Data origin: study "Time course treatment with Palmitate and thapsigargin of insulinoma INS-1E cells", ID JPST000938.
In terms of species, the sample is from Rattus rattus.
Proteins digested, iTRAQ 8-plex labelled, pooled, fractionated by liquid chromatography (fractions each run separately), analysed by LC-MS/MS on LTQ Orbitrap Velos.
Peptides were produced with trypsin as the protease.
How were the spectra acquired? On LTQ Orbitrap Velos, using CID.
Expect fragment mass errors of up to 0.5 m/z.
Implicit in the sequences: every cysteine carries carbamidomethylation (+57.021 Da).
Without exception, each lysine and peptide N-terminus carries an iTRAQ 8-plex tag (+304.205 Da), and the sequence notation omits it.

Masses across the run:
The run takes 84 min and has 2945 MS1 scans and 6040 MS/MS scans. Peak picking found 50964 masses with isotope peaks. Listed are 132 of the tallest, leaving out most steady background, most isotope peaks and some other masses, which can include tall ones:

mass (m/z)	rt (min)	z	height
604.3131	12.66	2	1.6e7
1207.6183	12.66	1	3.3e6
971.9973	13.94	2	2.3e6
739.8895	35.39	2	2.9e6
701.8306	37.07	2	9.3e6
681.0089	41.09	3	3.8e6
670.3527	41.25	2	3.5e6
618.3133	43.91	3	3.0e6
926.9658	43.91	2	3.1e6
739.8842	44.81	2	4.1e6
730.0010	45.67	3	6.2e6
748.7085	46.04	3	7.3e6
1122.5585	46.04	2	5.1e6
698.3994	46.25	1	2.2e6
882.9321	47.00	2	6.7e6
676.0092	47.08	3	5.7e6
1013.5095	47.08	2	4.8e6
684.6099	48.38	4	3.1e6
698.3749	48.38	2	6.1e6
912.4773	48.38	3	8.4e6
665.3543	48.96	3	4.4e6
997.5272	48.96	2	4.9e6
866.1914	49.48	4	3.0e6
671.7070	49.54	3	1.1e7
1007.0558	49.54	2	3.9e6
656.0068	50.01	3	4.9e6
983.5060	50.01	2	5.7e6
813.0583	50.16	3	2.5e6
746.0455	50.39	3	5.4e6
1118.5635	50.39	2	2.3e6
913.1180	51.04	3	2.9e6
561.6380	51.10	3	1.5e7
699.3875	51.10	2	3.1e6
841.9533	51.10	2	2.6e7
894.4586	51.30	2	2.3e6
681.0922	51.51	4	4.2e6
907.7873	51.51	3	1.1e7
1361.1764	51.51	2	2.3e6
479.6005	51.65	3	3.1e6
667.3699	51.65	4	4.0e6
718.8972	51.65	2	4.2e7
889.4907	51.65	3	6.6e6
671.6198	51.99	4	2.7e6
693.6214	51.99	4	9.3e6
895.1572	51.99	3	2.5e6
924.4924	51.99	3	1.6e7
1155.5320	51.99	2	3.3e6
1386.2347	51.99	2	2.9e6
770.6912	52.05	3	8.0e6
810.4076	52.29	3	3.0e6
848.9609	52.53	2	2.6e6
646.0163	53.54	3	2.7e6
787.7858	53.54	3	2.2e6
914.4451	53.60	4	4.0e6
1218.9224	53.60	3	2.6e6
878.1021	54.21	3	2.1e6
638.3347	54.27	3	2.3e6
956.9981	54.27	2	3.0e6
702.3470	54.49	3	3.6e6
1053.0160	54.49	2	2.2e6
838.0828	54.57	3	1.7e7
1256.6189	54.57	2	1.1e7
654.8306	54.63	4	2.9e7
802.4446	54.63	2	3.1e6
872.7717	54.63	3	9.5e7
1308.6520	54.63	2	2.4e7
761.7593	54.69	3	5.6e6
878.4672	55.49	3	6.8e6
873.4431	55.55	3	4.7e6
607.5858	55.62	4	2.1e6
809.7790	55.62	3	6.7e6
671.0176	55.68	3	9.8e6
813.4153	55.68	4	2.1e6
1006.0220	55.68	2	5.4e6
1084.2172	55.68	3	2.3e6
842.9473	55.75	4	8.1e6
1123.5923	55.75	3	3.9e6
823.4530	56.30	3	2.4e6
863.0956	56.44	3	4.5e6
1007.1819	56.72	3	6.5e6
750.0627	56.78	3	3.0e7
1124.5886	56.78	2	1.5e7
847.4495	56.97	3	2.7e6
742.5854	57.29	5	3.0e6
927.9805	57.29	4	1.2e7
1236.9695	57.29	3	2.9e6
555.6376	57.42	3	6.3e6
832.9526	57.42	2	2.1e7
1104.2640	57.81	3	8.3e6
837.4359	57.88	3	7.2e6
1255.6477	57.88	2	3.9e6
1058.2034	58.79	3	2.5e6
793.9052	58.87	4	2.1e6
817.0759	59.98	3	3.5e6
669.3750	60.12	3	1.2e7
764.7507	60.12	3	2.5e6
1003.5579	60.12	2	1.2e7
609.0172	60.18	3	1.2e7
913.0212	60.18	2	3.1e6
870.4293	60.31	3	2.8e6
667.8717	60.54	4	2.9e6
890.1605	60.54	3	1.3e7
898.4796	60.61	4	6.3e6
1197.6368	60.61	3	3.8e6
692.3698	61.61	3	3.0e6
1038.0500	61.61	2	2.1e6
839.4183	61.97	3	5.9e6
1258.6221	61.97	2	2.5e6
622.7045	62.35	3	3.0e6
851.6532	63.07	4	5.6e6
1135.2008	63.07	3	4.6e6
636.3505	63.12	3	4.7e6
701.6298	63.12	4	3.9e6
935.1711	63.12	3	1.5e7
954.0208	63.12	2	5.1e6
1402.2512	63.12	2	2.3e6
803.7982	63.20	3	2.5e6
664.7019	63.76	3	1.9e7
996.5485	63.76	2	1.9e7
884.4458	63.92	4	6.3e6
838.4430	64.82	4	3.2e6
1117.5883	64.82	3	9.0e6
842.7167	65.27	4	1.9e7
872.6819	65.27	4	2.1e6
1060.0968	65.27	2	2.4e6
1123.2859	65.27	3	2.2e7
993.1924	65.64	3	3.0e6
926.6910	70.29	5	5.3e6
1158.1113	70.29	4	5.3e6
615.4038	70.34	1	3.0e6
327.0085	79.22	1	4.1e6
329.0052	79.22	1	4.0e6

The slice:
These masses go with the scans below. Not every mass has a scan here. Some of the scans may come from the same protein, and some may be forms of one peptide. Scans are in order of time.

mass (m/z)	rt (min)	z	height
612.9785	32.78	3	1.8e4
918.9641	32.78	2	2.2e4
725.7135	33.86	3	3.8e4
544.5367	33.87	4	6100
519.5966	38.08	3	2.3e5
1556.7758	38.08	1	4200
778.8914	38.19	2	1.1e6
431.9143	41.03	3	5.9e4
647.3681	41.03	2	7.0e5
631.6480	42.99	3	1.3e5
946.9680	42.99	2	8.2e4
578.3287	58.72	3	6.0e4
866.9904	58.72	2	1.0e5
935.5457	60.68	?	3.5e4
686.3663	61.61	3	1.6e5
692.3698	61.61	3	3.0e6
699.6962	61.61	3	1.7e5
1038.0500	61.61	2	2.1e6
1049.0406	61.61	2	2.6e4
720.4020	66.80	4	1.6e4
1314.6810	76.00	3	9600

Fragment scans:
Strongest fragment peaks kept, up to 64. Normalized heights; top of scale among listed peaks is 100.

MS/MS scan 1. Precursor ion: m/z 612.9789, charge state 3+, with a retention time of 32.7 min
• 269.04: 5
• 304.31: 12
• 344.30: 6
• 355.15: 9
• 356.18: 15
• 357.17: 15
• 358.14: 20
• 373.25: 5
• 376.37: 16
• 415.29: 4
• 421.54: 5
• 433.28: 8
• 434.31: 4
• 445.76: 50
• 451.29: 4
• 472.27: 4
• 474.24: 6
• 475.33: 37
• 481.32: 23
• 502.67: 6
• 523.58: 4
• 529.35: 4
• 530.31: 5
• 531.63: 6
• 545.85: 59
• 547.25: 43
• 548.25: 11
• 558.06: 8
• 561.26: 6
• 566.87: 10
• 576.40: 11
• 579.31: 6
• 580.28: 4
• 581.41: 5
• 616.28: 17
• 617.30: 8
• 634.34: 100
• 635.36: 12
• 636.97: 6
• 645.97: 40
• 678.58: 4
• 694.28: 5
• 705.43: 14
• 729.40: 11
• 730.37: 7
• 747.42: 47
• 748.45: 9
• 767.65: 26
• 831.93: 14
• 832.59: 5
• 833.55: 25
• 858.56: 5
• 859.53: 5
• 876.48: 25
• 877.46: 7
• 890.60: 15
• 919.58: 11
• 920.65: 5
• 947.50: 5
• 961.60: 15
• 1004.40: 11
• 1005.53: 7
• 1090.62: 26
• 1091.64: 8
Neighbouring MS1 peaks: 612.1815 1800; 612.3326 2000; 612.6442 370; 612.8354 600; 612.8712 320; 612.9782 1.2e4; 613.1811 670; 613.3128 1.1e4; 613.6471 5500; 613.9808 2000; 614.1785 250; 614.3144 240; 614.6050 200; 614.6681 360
Assignment: AVTEQGAELSNEER 0.99
From: 14-3-3 protein theta (Ywhaq, P68255, Rattus norvegicus)
Assignments: 304.31: y2, 376.37: b1, 415.29: y3-H2O, 433.28: y3, 445.76: b6²⁺, 474.24: y8²⁺, 475.33: b2, 481.32: b7²⁺, 529.35: y4-H2O, 530.31: y4-NH3, 545.85: b8²⁺, 547.25: y4, 548.25: y4 M+1, 558.06: y10-H2O²⁺, 566.87: y10²⁺, 576.40: b3, 616.28: y5-H2O, 634.34: y5, 635.36: y5 M+1, 636.97: b10-H2O²⁺, 645.97: b10²⁺, 705.43: b4, 729.40: y6-H2O, 747.42: y6, 748.45: y6 M+1, 767.65: b12²⁺, 831.93: b13²⁺, 833.55: b5, 876.48: y7, 877.46: y7 M+1, 890.60: b6, 947.50: y8, 961.60: b7, 1004.40: y9, 1005.53: y9 M+1, 1090.62: b8, 1091.64: b8 M+1

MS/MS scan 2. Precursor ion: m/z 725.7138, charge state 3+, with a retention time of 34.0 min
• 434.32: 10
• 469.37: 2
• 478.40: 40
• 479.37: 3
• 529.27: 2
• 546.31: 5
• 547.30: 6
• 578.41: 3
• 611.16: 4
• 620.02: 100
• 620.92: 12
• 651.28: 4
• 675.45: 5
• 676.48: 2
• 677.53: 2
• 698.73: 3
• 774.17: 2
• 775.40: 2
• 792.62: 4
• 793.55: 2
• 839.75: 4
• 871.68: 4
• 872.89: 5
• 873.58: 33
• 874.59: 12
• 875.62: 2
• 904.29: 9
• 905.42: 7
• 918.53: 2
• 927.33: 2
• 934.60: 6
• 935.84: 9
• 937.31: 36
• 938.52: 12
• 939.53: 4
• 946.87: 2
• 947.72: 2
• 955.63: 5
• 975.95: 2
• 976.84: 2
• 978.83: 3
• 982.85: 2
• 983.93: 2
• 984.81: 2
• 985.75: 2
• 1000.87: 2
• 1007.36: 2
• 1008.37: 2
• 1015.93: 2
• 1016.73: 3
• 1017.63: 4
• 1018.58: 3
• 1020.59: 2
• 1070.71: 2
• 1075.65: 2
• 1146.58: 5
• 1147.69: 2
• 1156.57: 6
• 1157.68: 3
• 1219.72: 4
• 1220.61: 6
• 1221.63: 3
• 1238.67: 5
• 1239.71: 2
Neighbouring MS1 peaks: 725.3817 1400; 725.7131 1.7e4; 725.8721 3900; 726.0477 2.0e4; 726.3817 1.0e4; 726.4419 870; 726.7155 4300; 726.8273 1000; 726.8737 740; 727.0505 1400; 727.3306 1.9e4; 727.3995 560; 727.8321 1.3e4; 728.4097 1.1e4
Assignment: ELQM[+15.9949]DPADYGKQR 0.99
From: Protein GOLM2 (Golm2, D3ZW58, Rattus norvegicus)
Assignments: 434.32: b1, 478.40: y5²⁺, 547.30: b2, 620.02: y8²⁺, 675.45: b3, 676.48: b3 M+1, 677.53: y9²⁺, 792.62: y4, 793.55: y4 M+1, 871.68: y12²⁺, 937.31: b11²⁺, 955.63: y5, 1070.71: y6, 1220.61: b8, 1221.63: b8 M+1, 1238.67: y8, 1239.71: y8 M+1

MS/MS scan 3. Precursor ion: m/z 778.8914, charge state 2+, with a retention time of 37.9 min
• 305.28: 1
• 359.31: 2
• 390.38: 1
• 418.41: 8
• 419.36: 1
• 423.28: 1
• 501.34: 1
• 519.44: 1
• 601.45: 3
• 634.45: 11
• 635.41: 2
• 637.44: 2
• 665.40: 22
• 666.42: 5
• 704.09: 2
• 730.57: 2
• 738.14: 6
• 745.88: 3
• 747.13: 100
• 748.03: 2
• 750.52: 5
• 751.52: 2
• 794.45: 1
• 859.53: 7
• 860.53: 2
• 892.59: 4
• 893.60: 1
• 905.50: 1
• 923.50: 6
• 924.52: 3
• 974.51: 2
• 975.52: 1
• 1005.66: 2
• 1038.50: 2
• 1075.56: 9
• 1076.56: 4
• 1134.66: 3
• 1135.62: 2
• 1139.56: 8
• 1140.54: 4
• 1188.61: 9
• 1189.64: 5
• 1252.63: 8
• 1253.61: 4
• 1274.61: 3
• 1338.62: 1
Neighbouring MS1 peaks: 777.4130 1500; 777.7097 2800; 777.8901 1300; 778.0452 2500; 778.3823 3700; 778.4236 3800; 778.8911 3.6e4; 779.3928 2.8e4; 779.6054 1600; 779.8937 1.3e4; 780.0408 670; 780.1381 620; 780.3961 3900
Assignment: LTDEEIEM[+15.9949]TR 0.99
From: Mitochondrial-processing peptidase subunit alpha (Pmpca, P20069, Rattus norvegicus)
Assignments: 390.38: a1, 418.41: b1, 419.36: b1 M+1, 423.28: y3, 519.44: b2, 634.45: b3, 635.41: b3 M+1, 665.40: y5, 666.42: y5 M+1, 892.59: b5, 893.60: b5 M+1, 905.50: y7-H2O, 923.50: y7, 924.52: y7 M+1, 1005.66: b6, 1134.66: b7, 1135.62: b7 M+1, 1139.56: y9, 1140.54: y9 M+1

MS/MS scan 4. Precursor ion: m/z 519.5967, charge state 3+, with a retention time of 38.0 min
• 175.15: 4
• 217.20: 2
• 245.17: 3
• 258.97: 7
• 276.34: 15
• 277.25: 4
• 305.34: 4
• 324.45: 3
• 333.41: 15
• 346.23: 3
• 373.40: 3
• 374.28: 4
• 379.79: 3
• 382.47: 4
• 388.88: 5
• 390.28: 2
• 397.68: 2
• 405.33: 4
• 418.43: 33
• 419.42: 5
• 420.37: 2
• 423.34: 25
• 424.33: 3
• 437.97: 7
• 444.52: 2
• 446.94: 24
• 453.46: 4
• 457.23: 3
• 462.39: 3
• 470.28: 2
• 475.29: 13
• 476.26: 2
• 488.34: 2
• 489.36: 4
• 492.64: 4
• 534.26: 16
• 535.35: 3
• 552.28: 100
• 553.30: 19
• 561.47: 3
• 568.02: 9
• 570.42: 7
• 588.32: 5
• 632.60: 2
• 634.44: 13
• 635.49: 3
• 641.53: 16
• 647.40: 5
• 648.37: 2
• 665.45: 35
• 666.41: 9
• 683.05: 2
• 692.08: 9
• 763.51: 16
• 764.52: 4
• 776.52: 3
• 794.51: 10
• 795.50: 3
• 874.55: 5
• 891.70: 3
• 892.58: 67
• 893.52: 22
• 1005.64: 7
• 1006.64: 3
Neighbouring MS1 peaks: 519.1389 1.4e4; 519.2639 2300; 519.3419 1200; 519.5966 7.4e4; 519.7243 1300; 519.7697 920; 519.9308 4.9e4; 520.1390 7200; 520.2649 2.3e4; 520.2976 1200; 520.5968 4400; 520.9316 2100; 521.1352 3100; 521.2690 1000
The same neutral mass as scan 3, in a different charge state and at about the same time. Shared peaks include scan 3's b1, b3, b5, b6, y3 and y5.
Assignment: LTDEEIEM[+15.9949]TR 0.99
From: Mitochondrial-processing peptidase subunit alpha (Pmpca, P20069, Rattus norvegicus)
Assignments: 175.15: y1, 276.34: y2, 333.41: y5²⁺, 405.33: y3-H2O, 418.43: b1, 419.42: b1 M+1, 423.34: y3, 424.33: y3 M+1, 446.94: b5²⁺, 462.39: y7²⁺, 534.26: y4-H2O, 552.28: y4, 553.30: y4 M+1, 568.02: b7²⁺, 570.42: y9²⁺, 634.44: b3, 635.49: b3 M+1, 641.53: b8²⁺, 647.40: y5-H2O, 665.45: y5, 666.41: y5 M+1, 692.08: b9²⁺, 763.51: b4, 764.52: b4 M+1, 776.52: y6-H2O, 794.51: y6, 795.50: y6 M+1, 874.55: b5-H2O, 892.58: b5, 893.52: b5 M+1, 1005.64: b6, 1006.64: b6 M+1

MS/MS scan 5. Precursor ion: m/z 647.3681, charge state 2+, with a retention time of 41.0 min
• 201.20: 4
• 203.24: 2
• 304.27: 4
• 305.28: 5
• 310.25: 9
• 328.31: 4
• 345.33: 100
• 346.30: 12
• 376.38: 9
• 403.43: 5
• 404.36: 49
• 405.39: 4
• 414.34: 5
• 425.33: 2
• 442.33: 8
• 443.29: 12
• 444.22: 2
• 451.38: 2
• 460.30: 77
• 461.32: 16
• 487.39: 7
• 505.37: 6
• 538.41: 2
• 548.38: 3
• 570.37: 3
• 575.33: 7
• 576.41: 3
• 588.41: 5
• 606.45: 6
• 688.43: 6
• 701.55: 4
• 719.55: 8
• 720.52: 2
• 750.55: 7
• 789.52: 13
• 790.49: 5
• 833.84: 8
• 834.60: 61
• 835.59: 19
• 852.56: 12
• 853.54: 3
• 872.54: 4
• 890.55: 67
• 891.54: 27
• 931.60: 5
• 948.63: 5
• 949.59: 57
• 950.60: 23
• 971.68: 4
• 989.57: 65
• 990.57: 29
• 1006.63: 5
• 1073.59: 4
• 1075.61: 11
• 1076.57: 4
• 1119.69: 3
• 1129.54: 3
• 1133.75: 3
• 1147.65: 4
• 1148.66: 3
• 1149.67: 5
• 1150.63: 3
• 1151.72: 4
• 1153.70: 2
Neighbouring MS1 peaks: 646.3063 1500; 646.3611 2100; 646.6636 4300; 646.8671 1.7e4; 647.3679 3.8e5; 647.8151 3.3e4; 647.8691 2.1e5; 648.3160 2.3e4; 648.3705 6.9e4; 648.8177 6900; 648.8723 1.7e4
Assignment: VTTLDN[+0.9840]GLR 0.98
From: Mitochondrial-processing peptidase subunit alpha (Pmpca, P20069, Rattus norvegicus)
Assignments: 328.31: y3-NH3, 345.33: y3, 376.38: a1, 404.36: b1, 405.39: b1 M+1, 442.33: y4-H2O, 443.29: y4-NH3, 444.22: y4-NH3 M+1, 460.30: y4, 461.32: y4 M+1, 487.39: b2-H2O, 505.37: b2, 575.33: y5, 576.41: y5 M+1, 588.41: b3-H2O, 606.45: b3, 688.43: y6, 701.55: b4-H2O, 719.55: b4, 720.52: b4 M+1, 789.52: y7, 790.49: y7 M+1, 834.60: b5, 835.59: b5 M+1, 872.54: y8-H2O, 890.55: y8, 891.54: y8 M+1, 931.60: b6-H2O, 949.59: b6, 950.60: b6 M+1, 989.57: b7-NH3, 990.57: b7-NH3 M+1, 1006.63: b7, 1119.69: b8

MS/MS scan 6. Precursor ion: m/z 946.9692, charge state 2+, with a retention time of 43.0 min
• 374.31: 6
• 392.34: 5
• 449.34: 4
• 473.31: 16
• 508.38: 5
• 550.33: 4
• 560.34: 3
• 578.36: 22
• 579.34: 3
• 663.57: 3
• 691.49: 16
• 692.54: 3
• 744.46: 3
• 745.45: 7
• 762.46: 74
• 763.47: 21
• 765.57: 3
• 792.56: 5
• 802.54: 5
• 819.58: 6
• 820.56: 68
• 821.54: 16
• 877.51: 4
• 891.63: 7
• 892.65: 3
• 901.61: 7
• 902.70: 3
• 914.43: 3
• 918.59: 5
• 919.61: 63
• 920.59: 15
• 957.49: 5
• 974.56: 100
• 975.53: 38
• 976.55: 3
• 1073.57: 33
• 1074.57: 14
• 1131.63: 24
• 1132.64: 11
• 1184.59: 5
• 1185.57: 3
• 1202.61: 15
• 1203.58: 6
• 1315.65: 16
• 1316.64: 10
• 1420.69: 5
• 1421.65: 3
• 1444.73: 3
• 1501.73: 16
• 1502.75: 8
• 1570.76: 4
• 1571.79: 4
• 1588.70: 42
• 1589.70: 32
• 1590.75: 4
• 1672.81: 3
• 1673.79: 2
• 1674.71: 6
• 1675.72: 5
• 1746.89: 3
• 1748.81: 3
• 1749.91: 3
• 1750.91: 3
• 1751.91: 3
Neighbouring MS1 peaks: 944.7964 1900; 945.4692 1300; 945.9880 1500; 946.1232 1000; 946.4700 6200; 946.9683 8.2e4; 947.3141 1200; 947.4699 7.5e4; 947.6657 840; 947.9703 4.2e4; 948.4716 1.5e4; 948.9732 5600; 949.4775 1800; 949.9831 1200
Assignment: SGELEVPDCEGLQR 0.99
From: Protein spinster homolog 1 (Spns1, Q2YDU8, Rattus norvegicus)
Assignments: 392.34: b1, 449.34: b2, 473.31: y4, 550.33: a3, 560.34: b3-H2O, 578.36: b3, 579.34: b3 M+1, 663.57: a4, 691.49: b4, 692.54: b4 M+1, 744.46: y6-H2O, 745.45: y6-NH3, 762.46: y6, 763.47: y6 M+1, 792.56: a5, 802.54: b5-H2O, 820.56: b5, 821.54: b5 M+1, 877.51: y7, 891.63: a6, 901.61: b6-H2O, 902.70: b6-H2O M+1, 919.61: b6, 920.59: b6 M+1, 957.49: y8-NH3, 974.56: y8, 975.53: y8 M+1, 1073.57: y9, 1074.57: y9 M+1, 1131.63: b8, 1132.64: b8 M+1, 1184.59: y10-H2O, 1202.61: y10, 1203.58: y10 M+1, 1315.65: y11, 1316.64: y11 M+1, 1420.69: b10, 1421.65: b10 M+1, 1444.73: y12, 1501.73: y13, 1502.75: y13 M+1

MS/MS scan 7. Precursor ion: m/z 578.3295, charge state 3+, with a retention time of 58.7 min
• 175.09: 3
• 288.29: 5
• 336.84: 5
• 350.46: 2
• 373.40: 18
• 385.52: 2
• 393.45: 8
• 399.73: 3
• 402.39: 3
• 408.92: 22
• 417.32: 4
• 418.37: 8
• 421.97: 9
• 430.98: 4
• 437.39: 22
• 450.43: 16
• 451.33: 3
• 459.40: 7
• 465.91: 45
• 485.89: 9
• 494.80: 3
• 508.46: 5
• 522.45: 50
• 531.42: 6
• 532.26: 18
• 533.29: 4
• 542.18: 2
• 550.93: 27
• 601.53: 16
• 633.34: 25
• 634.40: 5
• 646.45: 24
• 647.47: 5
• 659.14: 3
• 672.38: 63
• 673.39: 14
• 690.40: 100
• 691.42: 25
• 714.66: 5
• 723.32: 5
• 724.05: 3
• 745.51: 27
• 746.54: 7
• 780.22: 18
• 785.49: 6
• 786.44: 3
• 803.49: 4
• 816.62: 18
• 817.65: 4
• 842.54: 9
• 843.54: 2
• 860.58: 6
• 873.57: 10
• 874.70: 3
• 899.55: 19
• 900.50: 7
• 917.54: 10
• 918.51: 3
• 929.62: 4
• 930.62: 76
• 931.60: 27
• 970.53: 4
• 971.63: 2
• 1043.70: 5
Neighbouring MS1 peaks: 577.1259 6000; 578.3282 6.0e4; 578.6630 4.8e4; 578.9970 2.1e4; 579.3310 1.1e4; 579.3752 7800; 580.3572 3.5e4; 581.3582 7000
Assignment: LLDVAGGLGTDELR 0.99
From: LAS1-like, ribosome biogenesis factor (Las1l, A0A096MJM8, Rattus norvegicus)
Assignments: 175.09: y1, 288.29: y2, 373.40: b4²⁺, 402.39: y7²⁺, 408.92: b5²⁺, 417.32: y3, 418.37: b1, 421.97: y8-H2O²⁺, 430.98: y8²⁺, 437.39: b6²⁺, 450.43: y9-H2O²⁺, 459.40: y9²⁺, 465.91: b7²⁺, 485.89: y10-H2O²⁺, 494.80: y10²⁺, 522.45: b8²⁺, 531.42: b2, 532.26: y4, 533.29: y4 M+1, 550.93: b9²⁺, 601.53: b10²⁺, 633.34: y5, 634.40: y5 M+1, 646.45: b3, 647.47: b3 M+1, 672.38: y6-H2O, 690.40: y6, 691.42: y6 M+1, 745.51: b4, 746.54: b4 M+1, 780.22: b13²⁺, 785.49: y7-H2O, 803.49: y7, 816.62: b5, 817.65: b5 M+1, 860.58: y8, 873.57: b6, 874.70: b6 M+1, 899.55: y9-H2O, 917.54: y9, 918.51: y9 M+1, 930.62: b7, 931.60: b7 M+1, 970.53: y10-H2O, 971.63: y10-H2O M+1, 1043.70: b8

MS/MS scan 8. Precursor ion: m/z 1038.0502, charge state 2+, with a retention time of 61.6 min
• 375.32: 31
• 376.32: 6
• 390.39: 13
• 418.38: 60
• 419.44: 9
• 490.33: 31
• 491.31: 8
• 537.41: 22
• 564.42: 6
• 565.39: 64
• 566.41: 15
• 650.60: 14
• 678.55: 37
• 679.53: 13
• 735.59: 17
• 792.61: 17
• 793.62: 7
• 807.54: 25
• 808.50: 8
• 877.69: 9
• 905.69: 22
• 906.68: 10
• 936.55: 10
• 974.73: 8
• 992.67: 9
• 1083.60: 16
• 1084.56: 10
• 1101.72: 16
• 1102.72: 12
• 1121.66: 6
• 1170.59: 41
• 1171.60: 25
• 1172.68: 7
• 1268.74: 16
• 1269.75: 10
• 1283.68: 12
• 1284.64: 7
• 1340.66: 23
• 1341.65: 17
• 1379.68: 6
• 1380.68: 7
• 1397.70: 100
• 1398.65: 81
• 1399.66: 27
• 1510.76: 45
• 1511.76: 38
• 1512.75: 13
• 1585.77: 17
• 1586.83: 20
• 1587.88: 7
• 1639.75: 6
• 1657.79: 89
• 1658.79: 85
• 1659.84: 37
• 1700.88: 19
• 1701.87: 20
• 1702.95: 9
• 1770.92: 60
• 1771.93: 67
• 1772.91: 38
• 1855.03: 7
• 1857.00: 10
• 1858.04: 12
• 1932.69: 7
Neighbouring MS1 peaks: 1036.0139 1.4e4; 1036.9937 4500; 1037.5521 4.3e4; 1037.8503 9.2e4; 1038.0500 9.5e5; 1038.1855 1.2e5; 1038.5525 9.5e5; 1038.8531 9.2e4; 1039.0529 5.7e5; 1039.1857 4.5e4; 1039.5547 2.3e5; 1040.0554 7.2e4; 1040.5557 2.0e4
Assignment: LFIGGLSFETTDDSLR 0.99
From: Heterogeneous nuclear ribonucleoprotein A3 (Hnrnpa3, Q6URK4, Rattus norvegicus)
Assignments: 375.32: y3, 376.32: y3 M+1, 390.39: a1, 418.38: b1, 419.44: b1 M+1, 490.33: y4, 491.31: y4 M+1, 537.41: a2, 565.39: b2, 566.41: b2 M+1, 650.60: a3, 678.55: b3, 679.53: b3 M+1, 735.59: b4, 792.61: b5, 793.62: b5 M+1, 807.54: y7, 808.50: y7 M+1, 877.69: a6, 905.69: b6, 906.68: b6 M+1, 936.55: y8, 974.73: b7-H2O, 992.67: b7, 1083.60: y9, 1084.56: y9 M+1, 1121.66: b8-H2O, 1170.59: y10, 1171.60: y10 M+1, 1268.74: b9, 1269.75: b9 M+1, 1283.68: y11, 1284.64: y11 M+1, 1340.66: y12, 1341.65: y12 M+1, 1379.68: y13-H2O, 1380.68: y13-NH3, 1397.70: y13, 1398.65: y13 M+1, 1510.76: y14, 1511.76: y14 M+1, 1585.77: b12, 1586.83: b12 M+1, 1639.75: y15-H2O, 1657.79: y15, 1658.79: y15 M+1, 1700.88: b13, 1701.87: b13 M+1

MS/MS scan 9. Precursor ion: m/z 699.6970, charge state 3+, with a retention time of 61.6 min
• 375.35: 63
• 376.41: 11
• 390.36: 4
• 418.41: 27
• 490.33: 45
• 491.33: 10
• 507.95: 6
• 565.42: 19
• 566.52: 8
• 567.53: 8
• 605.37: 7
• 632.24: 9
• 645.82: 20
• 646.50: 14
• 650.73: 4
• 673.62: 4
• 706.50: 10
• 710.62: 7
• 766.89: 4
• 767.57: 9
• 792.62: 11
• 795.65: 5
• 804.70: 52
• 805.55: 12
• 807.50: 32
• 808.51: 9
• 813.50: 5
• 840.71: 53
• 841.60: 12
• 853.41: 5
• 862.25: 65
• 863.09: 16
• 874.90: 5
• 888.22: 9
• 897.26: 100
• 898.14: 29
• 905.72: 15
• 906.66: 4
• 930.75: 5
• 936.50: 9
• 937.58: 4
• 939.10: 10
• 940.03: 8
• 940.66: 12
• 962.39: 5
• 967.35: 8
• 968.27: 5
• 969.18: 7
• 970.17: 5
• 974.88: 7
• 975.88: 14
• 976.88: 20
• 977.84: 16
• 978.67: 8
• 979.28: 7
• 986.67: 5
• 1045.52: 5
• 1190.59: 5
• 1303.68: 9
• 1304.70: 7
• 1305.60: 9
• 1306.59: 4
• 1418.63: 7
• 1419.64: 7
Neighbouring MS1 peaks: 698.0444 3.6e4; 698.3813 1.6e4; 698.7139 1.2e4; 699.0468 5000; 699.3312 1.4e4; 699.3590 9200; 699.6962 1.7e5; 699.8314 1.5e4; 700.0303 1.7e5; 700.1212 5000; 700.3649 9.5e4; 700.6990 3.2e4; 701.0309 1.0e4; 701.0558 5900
Against scan 8, the neutral mass is about 21.98 Da heavier. Shared peaks include scan 8's b1, b2, b5, y3, y4 and y7. Moved by the same mass: scan 8's y11 to 1305.60.
Assignment: LFIGGLSFETTDDSLR with a sodium ion in place of a proton (+21.982 Da) (unlocalised) 0.90
From: Heterogeneous nuclear ribonucleoprotein A3 (Hnrnpa3, Q6URK4, Rattus norvegicus)
Assignments: 375.35: y3, 376.41: y3 M+1, 390.36: a1, 418.41: b1, 490.33: y4, 491.33: y4 M+1, 565.42: b2, 566.52: b2 M+1, 605.37: y5, 645.82: b9²⁺, 706.50: y6, 710.62: y13²⁺, 766.89: y14²⁺, 792.62: b5, 795.65: b12-H2O²⁺, 804.70: b12²⁺, 807.50: y7, 808.51: y7 M+1, 840.71: y15²⁺, 862.25: b13²⁺, 905.72: b6 or b14²⁺, 1305.60: y11, 1306.59: y11 M+1

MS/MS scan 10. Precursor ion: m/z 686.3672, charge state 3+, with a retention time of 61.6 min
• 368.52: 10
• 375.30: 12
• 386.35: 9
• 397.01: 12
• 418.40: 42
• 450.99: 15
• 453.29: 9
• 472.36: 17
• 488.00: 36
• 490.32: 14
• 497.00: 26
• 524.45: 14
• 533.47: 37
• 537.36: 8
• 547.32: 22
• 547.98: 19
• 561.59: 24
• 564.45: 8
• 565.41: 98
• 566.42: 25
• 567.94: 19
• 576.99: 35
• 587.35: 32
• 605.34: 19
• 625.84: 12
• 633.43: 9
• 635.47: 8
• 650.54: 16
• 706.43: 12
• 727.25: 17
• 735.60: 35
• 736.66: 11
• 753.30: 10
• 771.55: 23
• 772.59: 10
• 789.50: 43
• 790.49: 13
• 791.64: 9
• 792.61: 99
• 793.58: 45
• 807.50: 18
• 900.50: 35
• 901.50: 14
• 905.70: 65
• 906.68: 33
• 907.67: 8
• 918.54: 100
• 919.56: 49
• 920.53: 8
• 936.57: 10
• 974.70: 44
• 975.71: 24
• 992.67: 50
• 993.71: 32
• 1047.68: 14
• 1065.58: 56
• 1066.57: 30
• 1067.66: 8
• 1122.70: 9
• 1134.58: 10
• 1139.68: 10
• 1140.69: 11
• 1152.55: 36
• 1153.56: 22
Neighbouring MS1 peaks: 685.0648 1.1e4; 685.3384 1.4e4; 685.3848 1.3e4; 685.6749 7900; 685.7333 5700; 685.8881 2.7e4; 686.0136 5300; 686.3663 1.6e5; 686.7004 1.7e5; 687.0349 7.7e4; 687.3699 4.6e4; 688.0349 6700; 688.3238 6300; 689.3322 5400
Assignment: not identified

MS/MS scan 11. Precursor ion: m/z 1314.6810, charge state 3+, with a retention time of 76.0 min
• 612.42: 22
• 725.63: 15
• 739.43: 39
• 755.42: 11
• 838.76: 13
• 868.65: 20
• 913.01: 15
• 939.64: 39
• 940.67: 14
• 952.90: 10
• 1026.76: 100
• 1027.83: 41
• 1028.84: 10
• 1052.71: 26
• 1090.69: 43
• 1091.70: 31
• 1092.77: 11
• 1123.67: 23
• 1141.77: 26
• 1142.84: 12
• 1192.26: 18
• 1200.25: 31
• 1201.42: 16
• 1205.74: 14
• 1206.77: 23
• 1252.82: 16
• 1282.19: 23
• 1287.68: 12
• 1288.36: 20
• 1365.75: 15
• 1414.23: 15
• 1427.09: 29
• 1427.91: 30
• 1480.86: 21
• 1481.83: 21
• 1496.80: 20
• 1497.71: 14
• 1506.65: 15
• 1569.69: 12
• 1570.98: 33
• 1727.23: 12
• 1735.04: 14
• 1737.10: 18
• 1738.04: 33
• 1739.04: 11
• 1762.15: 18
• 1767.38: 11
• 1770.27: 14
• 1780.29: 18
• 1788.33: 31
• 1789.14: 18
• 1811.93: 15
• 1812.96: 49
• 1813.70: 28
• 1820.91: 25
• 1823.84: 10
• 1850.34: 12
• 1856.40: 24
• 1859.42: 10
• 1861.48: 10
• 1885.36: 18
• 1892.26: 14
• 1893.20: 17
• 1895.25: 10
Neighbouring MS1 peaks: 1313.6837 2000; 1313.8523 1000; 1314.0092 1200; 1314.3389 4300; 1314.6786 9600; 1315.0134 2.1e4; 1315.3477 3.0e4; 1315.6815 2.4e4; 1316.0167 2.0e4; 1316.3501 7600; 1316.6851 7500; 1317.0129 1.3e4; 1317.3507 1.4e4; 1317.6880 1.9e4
Assignment: TAFDEAIAELDTLNEDSYKDSTLIM[+15.9949]QLLR isolated at M+2 0.85
From: 14-3-3 protein theta (Ywhaq, P68255, Rattus norvegicus)
Assignments: 739.43: b4, 868.65: b5, 939.64: b6, 940.67: b6 M+1, 1026.76: b16²⁺, 1052.71: b7, 1090.69: y9, 1091.70: y9 M+1, 1123.67: b8 or y16²⁺, 1205.74: y10, 1252.82: b9, 1288.36: y19²⁺, 1365.75: b10, 1480.86: b11, 1481.83: b11 M+1

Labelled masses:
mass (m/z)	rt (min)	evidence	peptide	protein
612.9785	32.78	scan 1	AVTEQGAELSNEER	Ywhaq
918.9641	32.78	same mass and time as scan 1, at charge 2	AVTEQGAELSNEER	Ywhaq
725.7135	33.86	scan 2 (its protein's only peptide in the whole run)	ELQM[+15.9949]DPADYGKQR	Golm2 (rests on one peptide)
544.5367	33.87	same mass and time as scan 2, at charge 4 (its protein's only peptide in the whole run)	ELQM[+15.9949]DPADYGKQR	Golm2 (rests on one peptide)
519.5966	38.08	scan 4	LTDEEIEM[+15.9949]TR	Pmpca
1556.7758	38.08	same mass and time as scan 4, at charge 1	LTDEEIEM[+15.9949]TR	Pmpca
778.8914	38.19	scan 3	LTDEEIEM[+15.9949]TR	Pmpca
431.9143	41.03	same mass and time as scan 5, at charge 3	VTTLDN[+0.9840]GLR	Pmpca
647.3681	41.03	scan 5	VTTLDN[+0.9840]GLR	Pmpca
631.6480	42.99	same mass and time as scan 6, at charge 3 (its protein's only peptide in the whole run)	SGELEVPDCEGLQR	Spns1 (rests on one peptide)
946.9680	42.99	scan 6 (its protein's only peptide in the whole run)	SGELEVPDCEGLQR	Spns1 (rests on one peptide)
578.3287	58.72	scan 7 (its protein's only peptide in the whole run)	LLDVAGGLGTDELR	Las1l (rests on one peptide)
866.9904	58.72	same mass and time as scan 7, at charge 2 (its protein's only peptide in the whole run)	LLDVAGGLGTDELR	Las1l (rests on one peptide)
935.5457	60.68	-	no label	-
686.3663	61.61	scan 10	no label	-
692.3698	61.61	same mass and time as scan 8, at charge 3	LFIGGLSFETTDDSLR	Hnrnpa3
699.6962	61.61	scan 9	LFIGGLSFETTDDSLR plus a sodium ion in place of a proton (+21.982 Da), site not determined	Hnrnpa3
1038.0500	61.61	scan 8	LFIGGLSFETTDDSLR	Hnrnpa3
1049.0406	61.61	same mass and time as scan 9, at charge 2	LFIGGLSFETTDDSLR plus a sodium ion in place of a proton (+21.982 Da), site not determined	Hnrnpa3
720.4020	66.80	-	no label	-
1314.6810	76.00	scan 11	TAFDEAIAELDTLNEDSYKDSTLIM[+15.9949]QLLR isolated at M+2	Ywhaq

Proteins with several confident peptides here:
- Scans 1 and 11: 2 peptides of 14-3-3 protein theta (Ywhaq, P68255, Rattus norvegicus). These scans cover residues 28-41 and 194-222 of its 245 residues.
- Scans 3, 4 and 5: 2 peptides of Mitochondrial-processing peptidase subunit alpha (Pmpca, P20069, Rattus norvegicus). These scans cover residues 68-76 and 175-184 of its 524 residues.